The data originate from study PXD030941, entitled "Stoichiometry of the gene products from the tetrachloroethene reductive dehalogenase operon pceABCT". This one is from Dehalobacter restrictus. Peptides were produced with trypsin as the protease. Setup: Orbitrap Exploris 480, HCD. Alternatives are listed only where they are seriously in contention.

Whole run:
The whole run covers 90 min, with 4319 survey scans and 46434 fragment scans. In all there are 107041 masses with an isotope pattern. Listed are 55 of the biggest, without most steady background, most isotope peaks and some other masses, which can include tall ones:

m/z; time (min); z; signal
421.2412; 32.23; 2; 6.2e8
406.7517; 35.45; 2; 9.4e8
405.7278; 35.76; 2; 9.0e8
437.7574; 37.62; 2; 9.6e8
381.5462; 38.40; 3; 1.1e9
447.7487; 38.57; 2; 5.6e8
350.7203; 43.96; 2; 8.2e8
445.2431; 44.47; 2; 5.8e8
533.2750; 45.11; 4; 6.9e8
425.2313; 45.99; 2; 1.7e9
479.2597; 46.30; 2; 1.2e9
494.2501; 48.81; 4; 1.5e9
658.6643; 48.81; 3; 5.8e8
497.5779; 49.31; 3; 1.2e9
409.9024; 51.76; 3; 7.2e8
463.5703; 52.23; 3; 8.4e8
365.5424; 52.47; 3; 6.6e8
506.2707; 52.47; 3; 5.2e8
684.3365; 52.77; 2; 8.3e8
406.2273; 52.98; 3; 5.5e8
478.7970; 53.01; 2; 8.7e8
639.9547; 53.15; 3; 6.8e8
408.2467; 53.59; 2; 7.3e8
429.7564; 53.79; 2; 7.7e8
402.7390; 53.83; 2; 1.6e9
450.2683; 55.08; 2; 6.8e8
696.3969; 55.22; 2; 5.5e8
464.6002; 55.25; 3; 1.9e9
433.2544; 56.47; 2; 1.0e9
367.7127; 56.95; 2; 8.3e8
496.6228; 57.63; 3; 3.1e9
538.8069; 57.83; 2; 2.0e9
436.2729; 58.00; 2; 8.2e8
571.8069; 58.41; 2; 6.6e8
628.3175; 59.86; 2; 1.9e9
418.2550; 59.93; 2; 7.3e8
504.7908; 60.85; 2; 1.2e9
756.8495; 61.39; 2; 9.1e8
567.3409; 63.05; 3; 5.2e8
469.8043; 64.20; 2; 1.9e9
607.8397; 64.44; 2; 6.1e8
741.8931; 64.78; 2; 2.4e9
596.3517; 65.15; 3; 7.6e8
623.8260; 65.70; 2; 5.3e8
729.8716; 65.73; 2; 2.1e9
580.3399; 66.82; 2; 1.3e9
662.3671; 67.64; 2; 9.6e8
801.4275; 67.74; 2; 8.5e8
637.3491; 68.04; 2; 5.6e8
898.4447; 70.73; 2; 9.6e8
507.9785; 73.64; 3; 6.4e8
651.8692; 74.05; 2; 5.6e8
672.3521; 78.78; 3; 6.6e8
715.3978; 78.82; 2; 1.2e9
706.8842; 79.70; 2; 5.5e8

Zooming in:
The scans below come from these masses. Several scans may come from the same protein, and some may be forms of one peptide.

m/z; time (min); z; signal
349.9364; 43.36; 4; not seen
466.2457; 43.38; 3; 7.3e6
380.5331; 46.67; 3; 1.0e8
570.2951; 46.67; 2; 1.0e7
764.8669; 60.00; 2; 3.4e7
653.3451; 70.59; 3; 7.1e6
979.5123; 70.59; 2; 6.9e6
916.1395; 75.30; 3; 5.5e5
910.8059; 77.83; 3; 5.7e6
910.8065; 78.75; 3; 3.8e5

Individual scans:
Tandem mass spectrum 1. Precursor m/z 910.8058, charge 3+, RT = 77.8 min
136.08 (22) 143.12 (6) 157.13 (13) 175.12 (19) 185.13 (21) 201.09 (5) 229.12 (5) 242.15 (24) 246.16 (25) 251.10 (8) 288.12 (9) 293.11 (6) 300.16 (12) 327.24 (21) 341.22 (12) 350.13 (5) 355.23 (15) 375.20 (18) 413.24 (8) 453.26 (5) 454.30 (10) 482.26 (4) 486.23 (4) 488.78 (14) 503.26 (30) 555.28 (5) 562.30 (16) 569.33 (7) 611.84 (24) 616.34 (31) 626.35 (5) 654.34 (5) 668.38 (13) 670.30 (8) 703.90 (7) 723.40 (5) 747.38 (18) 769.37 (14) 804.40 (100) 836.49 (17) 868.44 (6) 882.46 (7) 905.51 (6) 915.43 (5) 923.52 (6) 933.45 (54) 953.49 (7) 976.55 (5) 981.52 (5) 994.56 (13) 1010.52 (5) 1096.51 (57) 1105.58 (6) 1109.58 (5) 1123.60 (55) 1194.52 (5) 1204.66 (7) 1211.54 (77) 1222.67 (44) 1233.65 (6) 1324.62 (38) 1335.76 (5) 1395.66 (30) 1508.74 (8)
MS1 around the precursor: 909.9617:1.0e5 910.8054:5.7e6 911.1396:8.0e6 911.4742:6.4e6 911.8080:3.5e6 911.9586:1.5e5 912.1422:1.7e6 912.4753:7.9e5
Best hit: IAGIVDGPISAEVIALDYEGMLQEAR - very strong
Ion assignments: 136.08 immonium Y, 157.13 a2, 175.12 y1, 185.13 b2, 201.09 int(AE), 229.12 int(EV), 242.15 b3, 246.16 y2, 288.12 int(SAE), 293.11 int(YE), 300.16 int(AEV), 327.24 a4, 341.22 int(AGIV), 350.13 int(YEG), 355.23 b4, 375.20 y3, 413.24 int(AEVI), 454.30 b5, 486.23 y4-NH3, 503.26 y4, 569.33 b6, 616.34 y5, 626.35 b7, 723.40 b8, 747.38 y6, 804.40 y7, 836.49 b9, 905.51 b10-H2O, 915.43 y8-H2O, 923.52 b10, 933.45 y8, 976.55 b11-H2O, 994.56 b11, 1096.51 y9, 1105.58 b12-H2O, 1123.60 b12, 1194.52 y10-NH3, 1204.66 b13-H2O, 1211.54 y10, 1222.67 b13, 1324.62 y11, 1335.76 b14, 1395.66 y12, 1508.74 y13

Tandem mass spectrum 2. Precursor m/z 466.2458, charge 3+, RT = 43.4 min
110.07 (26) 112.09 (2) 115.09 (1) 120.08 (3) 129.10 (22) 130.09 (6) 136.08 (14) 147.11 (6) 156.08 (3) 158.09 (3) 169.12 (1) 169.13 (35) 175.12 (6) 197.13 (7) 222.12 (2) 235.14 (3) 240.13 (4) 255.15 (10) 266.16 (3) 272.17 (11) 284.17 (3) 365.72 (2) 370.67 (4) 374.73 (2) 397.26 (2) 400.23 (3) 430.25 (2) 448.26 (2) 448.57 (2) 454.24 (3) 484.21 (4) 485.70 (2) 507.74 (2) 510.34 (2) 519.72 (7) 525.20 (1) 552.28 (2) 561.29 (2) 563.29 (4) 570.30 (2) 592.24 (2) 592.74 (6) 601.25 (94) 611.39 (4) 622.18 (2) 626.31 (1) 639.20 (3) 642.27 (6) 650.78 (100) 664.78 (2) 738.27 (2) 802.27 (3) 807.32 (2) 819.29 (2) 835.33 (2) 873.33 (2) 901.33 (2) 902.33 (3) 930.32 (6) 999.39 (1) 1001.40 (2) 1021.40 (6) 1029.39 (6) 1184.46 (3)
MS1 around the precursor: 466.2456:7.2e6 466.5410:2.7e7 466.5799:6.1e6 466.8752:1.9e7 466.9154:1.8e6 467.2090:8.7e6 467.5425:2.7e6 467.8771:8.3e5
Best hit: EKEDFHTLIHK - strong
Ion assignments: 110.07 immonium H, 120.08 immonium F, 129.10 y1-H2O, 130.09 y1-NH3, 147.11 y1, 240.13 b2-H2O, 266.16 y2-H2O, 284.17 y2, 365.72 y6-H2O^2, 374.73 y6^2, 397.26 y3, 448.26 y7^2, 484.21 b4-H2O, 510.34 y4, 561.29 y9-H2O^2, 570.30 y9^2, 611.39 y5

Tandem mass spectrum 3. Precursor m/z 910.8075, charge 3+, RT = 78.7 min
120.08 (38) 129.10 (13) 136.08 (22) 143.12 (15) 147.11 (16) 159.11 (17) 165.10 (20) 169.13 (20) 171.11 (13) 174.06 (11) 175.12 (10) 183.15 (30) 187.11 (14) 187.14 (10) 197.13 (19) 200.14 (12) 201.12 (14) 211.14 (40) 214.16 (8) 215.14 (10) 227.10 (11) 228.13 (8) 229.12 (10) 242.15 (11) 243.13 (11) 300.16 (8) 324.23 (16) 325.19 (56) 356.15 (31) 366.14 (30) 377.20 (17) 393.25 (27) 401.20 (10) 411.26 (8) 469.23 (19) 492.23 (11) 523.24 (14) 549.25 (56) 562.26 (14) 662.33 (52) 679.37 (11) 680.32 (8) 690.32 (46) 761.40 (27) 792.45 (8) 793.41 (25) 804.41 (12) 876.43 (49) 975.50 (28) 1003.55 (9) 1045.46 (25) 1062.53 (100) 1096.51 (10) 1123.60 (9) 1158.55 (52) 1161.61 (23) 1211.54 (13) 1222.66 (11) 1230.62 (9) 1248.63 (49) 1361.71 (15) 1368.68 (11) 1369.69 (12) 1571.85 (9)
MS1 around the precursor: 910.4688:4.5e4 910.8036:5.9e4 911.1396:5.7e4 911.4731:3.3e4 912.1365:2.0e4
Same precursor as scan 1. Recurring here: that scan's b3, b12, b13, y1, y7, y9 and y10.
Best hit: IAGIVDGPISAEVIALDYEGMLQEAR - strong
Ion assignments: 136.08 immonium Y, 175.12 y1, 214.16 a3, 242.15 b3, 804.41 y7, 1096.51 y9, 1123.60 b12, 1211.54 y10, 1222.66 b13

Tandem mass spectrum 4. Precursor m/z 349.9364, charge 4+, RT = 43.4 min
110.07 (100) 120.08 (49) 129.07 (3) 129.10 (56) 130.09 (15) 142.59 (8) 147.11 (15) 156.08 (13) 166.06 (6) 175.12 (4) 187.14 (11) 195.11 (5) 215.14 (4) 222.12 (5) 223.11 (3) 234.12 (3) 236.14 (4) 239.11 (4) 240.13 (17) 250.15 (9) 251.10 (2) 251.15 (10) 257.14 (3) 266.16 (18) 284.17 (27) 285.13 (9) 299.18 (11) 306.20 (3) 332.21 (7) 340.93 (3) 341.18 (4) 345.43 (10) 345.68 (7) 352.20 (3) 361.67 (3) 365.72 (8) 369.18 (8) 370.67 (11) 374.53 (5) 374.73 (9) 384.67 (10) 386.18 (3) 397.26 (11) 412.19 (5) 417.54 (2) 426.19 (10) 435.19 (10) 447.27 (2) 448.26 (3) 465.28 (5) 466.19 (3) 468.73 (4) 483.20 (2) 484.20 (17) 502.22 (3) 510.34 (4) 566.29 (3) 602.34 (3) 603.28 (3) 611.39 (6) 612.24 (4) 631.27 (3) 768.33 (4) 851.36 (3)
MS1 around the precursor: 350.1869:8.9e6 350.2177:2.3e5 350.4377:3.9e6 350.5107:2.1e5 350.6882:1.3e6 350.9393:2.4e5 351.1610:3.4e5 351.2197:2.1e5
The same neutral mass as scan 2, in a different charge state and at about the same time. Recurring here: scan 2's y1, y2, y3, y4, y5, y6^2 and y7^2.
Best hit: EKEDFHTLIHK - very strong
Ion assignments: 110.07 immonium H, 120.08 immonium F, 129.10 y1-H2O, 130.09 y1-NH3, 142.59 y2^2, 147.11 y1, 187.14 int(TL-CO), 215.14 int(TL), 239.11 int(HT), 240.13 b2-H2O, 250.15 y6^3, 251.15 int(IH), 257.14 int(FH-CO), 266.16 y2-H2O, 284.17 y2, 285.13 int(FH), 299.18 y7^3, 306.20 y5^2, 345.43 precursor-H2O^4, 345.68 precursor-H2O^4 M+1, 352.20 int(HTL), 365.72 y6-H2O^2, 369.18 b3-H2O, 374.73 y6^2, 384.67 b6-H2O^2, 386.18 int(FHT), 397.26 y3, 417.54 b10^3, 435.19 b7-H2O^2, 448.26 y7^2, 465.28 int(HTLI), 484.20 b4-H2O, 502.22 b4, 510.34 y4, 611.39 y5, 631.27 b5-H2O, 768.33 b6-H2O

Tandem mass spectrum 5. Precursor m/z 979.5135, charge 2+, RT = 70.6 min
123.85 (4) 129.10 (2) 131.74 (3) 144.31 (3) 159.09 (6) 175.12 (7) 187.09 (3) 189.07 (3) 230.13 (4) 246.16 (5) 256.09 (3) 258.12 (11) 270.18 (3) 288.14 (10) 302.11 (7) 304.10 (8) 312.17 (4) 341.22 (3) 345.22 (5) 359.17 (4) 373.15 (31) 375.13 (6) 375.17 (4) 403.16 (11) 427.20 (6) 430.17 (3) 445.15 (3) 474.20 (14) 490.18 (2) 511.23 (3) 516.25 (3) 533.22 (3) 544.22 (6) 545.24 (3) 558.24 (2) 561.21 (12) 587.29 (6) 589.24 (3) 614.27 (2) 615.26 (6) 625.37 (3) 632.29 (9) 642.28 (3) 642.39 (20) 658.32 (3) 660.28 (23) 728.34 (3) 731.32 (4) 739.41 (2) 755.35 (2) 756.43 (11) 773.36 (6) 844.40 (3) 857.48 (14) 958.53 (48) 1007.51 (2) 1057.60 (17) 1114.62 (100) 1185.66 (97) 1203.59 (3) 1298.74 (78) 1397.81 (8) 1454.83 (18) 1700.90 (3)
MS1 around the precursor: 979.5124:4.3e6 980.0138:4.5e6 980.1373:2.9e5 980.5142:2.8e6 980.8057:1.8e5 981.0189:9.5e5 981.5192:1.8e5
Best hit: AWDMGVIAGVTTNPSLVAR - very strong
Ion assignments: 159.09 immonium W, 175.12 y1, 189.07 int(MG), 230.13 a2, 246.16 y2, 258.12 b2, 270.18 int(GVI), 288.14 int(MGV), 302.11 int(WD), 304.10 int(DMG), 341.22 int(GVIA), 345.22 y3, 373.15 b3, 403.16 int(DMGV), 490.18 int(WDMG), 533.22 a5, 561.21 b5, 625.37 y6-NH3, 632.29 a6, 642.28 b6-H2O, 642.39 y6, 660.28 b6, 739.41 y7-NH3, 755.35 b7-H2O, 756.43 y7, 773.36 b7, 844.40 b8, 857.48 y8, 958.53 y9, 1057.60 y10, 1114.62 y11, 1185.66 y12, 1298.74 y13, 1397.81 y14, 1454.83 y15, 1700.90 y17

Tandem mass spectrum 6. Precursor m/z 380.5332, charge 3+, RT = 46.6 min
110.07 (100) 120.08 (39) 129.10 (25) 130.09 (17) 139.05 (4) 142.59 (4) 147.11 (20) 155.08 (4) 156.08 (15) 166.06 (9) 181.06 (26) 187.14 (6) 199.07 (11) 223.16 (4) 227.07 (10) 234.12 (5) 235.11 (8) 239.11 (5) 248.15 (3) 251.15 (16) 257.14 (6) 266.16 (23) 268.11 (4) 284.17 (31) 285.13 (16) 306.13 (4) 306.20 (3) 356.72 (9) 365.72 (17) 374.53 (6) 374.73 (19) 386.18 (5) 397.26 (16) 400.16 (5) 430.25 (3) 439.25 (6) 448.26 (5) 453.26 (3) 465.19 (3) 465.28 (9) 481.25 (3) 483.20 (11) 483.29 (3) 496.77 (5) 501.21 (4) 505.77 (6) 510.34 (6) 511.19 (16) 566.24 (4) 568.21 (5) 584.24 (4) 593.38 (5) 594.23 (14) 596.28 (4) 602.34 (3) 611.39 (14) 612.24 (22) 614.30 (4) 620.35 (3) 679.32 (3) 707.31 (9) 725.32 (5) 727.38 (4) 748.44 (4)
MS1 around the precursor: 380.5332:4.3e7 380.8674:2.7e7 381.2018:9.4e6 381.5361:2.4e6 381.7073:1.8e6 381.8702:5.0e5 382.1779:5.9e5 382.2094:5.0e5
Against scan 2, this peptide measures about 257.14 Da lighter. The peaks in common include scan 2's y1, y2, y3, y4, y5, y6^2 and y7^2.
Best hit: EDFHTLIHK - very strong
Ion assignments: 110.07 immonium H, 120.08 immonium F, 129.10 y1-H2O, 130.09 y1-NH3, 142.59 y2^2, 147.11 y1, 223.16 int(IH-CO), 227.07 b2-H2O, 239.11 int(HT), 251.15 int(IH), 257.14 int(FH-CO), 266.16 y2-H2O, 284.17 y2, 285.13 int(FH), 306.20 y5^2, 365.72 y6-H2O^2, 374.53 precursor-H2O^3, 374.73 y6^2, 386.18 int(FHT), 397.26 y3, 400.16 int(DFH), 439.25 y7-H2O^2, 448.26 y7^2, 465.28 int(HTLI), 496.77 y8-H2O^2, 501.21 int(DFHT), 505.77 y8^2, 510.34 y4, 511.19 b4-H2O, 593.38 y5-H2O, 611.39 y5, 612.24 b5-H2O, 725.32 b6-H2O, 748.44 y6

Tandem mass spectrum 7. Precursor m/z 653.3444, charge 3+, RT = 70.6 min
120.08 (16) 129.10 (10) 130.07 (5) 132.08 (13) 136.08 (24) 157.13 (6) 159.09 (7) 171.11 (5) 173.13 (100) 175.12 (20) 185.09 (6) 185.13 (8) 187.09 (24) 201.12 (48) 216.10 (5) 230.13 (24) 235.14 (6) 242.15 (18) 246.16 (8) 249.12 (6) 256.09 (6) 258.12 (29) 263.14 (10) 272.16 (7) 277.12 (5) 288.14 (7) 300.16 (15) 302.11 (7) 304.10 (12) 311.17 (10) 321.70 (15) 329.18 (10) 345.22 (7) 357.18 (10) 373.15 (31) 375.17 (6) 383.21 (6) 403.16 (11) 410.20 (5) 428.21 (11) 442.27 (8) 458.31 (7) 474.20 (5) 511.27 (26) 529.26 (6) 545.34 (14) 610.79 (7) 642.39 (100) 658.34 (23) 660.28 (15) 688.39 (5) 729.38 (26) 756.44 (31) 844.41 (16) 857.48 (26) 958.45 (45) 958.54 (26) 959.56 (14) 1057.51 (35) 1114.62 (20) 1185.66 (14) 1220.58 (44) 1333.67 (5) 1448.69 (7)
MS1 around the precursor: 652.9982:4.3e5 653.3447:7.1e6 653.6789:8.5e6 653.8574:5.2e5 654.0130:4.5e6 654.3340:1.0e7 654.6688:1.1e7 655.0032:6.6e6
The same neutral mass as scan 5, at another charge and at about the same time. Recurring here: scan 5's y2, y3, y6, y7, y8, y9, y11 and y12.
Best hit: AWDMGVIAGVTTNPSLVAR - very strong
Ion assignments: 159.09 immonium W, 175.12 y1, 230.13 a2, 242.15 int(IAG), 246.16 y2, 258.12 b2, 288.14 int(MGV), 304.10 int(DMG), 321.70 y6^2, 345.22 y3, 373.15 b3, 403.16 int(DMGV), 458.31 y4, 545.34 y5, 642.39 y6, 660.28 b6, 756.44 y7, 844.41 b8, 857.48 y8, 958.54 y9, 1114.62 y11, 1185.66 y12
Likely also present: SLAGLADIYVNDAFGAAHR/3 at m/z 654.33, with 201.12 b2, 272.16 b3, 329.18 b4, 383.21 y3, 442.27 b5, 511.27 y5, 658.34 y6, 729.38 y7, 958.45 y9, 1057.51 y10, 1220.58 y11, 1333.67 y12, 1448.69 y13

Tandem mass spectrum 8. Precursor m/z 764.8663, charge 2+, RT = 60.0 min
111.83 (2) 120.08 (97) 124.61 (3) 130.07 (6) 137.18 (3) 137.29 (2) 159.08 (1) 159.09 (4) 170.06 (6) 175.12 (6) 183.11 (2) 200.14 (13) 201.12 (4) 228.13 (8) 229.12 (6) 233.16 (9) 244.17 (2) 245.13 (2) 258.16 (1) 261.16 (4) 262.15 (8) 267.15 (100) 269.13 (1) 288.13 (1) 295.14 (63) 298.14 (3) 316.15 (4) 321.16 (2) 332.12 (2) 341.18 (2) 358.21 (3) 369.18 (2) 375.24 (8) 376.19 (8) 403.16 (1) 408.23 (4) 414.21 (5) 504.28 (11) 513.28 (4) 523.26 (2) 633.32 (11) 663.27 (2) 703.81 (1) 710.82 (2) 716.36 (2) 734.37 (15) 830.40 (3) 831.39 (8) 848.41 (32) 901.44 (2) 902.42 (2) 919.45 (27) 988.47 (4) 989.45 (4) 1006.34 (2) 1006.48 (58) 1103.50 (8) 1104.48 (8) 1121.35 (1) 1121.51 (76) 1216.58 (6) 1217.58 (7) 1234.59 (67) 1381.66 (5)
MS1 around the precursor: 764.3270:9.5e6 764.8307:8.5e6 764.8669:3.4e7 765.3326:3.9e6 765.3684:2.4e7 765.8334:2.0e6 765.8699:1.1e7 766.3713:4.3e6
Best hit: FFLDSANTEEISR - very strong
Ion assignments: 120.08 immonium F, 159.08 int(SA), 175.12 y1, 183.11 int(IS-H2O), 201.12 int(IS), 229.12 int(LD), 233.16 int(FL-CO), 245.13 y2-NH3, 261.16 int(FL), 262.15 y2, 267.15 a2, 295.14 b2, 298.14 int(LDS-H2O), 316.15 int(LDS), 358.21 y3-NH3, 375.24 y3, 376.19 int(FLD), 408.23 b3, 504.28 y4, 523.26 b4, 633.32 y5, 716.36 y6-H2O, 734.37 y6, 830.40 y7-H2O, 831.39 y7-NH3, 848.41 y7, 901.44 y8-H2O, 902.42 y8-NH3, 919.45 y8, 988.47 y9-H2O, 989.45 y9-NH3, 1006.48 y9, 1103.50 y10-H2O, 1104.48 y10-NH3, 1121.51 y10, 1216.58 y11-H2O, 1217.58 y11-H2O M+1, 1234.59 y11, 1381.66 y12

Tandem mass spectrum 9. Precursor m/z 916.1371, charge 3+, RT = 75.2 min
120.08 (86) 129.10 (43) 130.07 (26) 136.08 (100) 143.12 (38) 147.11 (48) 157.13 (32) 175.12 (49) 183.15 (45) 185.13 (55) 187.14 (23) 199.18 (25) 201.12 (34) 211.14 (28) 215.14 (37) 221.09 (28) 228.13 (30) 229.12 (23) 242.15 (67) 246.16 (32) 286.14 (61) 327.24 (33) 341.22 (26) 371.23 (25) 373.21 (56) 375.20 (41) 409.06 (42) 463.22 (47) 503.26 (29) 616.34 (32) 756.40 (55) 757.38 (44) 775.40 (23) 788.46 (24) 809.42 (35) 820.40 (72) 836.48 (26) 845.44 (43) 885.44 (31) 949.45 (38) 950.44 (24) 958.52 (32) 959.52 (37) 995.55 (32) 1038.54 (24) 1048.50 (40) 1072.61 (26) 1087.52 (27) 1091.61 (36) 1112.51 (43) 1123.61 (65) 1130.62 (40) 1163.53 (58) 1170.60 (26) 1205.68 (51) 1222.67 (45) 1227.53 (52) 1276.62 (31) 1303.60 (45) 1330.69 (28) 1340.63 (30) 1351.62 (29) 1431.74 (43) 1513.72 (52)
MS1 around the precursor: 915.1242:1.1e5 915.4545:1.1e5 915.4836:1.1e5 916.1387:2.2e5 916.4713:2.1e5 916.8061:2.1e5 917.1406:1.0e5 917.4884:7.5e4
Against scan 3, this peptide measures about 15.99 Da heavier. Shared peaks include that scan's b3, b12, b13 and y1. Moved by the same mass: scan 3's y7 to 820.40, y9 to 1112.51, y10 to 1227.53.
Best hit: IAGIVDGPISAEVIALDYEGM[+15.9949]LQEAR - very strong
Ion assignments: 136.08 immonium Y, 157.13 a2, 175.12 y1, 185.13 b2, 242.15 b3, 246.16 y2, 341.22 int(AGIV), 375.20 y3, 463.22 int(ALDY), 503.26 y4, 616.34 y5, 756.40 y7-CH4SO, 820.40 y7, 836.48 b9, 885.44 y8-CH4SO, 949.45 y8, 1048.50 y9-CH4SO, 1112.51 y9, 1123.61 b12, 1163.53 y10-CH4SO, 1222.67 b13, 1227.53 y10, 1276.62 y11-CH4SO, 1340.63 y11

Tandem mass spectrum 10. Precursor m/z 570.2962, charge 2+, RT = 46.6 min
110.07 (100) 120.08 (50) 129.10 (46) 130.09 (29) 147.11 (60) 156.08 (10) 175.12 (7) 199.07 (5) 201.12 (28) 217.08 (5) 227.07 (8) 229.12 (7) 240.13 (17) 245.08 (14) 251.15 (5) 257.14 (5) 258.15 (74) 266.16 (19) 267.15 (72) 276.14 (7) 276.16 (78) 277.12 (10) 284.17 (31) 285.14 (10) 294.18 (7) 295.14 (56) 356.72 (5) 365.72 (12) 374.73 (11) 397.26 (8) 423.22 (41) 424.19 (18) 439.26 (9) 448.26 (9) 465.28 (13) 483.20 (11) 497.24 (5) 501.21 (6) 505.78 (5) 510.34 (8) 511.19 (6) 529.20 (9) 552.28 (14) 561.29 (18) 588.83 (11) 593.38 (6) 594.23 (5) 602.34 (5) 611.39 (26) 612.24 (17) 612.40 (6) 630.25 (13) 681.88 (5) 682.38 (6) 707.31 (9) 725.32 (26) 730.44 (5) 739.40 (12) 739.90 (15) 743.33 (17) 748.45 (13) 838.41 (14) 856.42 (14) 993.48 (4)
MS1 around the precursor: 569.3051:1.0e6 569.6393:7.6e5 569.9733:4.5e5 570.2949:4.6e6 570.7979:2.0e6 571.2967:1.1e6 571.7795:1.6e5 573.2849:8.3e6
Same neutral mass as scan 6, at another charge and at about the same time. The peaks in common include scan 6's y2, y3, y4, y5, y6, y6^2, y7^2 and y8^2.
Best hit: EDFHTLIHK - very strong
Ion assignments: 110.07 immonium H, 120.08 immonium F, 129.10 y1-H2O, 130.09 y1-NH3, 147.11 y1, 217.08 a2, 227.07 b2-H2O, 245.08 b2, 251.15 int(IH), 257.14 int(FH-CO), 266.16 y2-H2O, 284.17 y2, 285.14 int(FH), 365.72 y6-H2O^2, 374.73 y6^2, 397.26 y3, 439.26 y7-H2O^2, 448.26 y7^2, 465.28 int(HTLI), 497.24 b8^2, 501.21 a4, 505.78 y8^2, 510.34 y4, 511.19 b4-H2O, 529.20 b4, 561.29 precursor-H2O^2, 593.38 y5-H2O, 611.39 y5, 612.24 b5-H2O, 630.25 b5, 725.32 b6-H2O, 730.44 y6-H2O, 743.33 b6, 748.45 y6, 838.41 b7-H2O, 856.42 b7, 993.48 b8

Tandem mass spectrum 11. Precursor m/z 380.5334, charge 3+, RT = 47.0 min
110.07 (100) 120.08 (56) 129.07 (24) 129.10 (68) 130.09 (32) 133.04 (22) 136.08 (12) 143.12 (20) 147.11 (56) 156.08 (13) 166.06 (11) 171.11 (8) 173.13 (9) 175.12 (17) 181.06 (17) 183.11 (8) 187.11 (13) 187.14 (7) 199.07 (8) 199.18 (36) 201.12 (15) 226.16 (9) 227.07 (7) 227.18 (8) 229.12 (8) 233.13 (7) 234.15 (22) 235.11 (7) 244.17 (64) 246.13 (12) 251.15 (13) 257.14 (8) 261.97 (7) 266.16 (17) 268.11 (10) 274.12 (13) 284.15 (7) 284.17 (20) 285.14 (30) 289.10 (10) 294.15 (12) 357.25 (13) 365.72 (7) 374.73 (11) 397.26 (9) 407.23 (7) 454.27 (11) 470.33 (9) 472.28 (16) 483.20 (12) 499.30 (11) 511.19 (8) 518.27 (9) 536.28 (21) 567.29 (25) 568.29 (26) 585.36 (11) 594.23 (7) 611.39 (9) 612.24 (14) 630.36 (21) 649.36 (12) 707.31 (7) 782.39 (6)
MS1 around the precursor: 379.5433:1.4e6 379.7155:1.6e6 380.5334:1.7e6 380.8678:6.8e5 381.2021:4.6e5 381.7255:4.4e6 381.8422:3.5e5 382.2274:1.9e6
Same neutral mass as scan 10, at another charge and at about the same time. Recurring here: scan 10's y1, y2, y3, y5 and y6^2.
Best hit: EDFHTLIHK - very strong
Ion assignments: 110.07 immonium H, 120.08 immonium F, 129.10 y1-H2O, 130.09 y1-NH3, 147.11 y1, 227.07 b2-H2O, 266.16 y2-H2O, 284.17 y2, 365.72 y6-H2O^2, 374.73 y6^2, 397.26 y3, 511.19 b4-H2O, 611.39 y5, 612.24 b5-H2O

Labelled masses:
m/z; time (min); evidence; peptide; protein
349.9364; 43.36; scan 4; EKEDFHTLIHK; fsa
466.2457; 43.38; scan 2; EKEDFHTLIHK; fsa
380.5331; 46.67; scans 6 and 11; EDFHTLIHK; fsa
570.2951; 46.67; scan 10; EDFHTLIHK; fsa
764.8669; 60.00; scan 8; FFLDSANTEEISR; fsa
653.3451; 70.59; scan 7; AWDMGVIAGVTTNPSLVAR; fsa
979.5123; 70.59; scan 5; AWDMGVIAGVTTNPSLVAR; fsa
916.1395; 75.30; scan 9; IAGIVDGPISAEVIALDYEGM[+15.9949]LQEAR; fsa
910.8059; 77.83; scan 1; IAGIVDGPISAEVIALDYEGMLQEAR; fsa
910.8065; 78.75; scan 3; IAGIVDGPISAEVIALDYEGMLQEAR; fsa

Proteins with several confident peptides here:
- Scans 1, 2, 3, 4, 5, 6, 7, 8, 9, 10 and 11: 5 peptides of Probable transaldolase (fsa, A0A857DM02). These scans cover residues 3-71 of its 213 residues.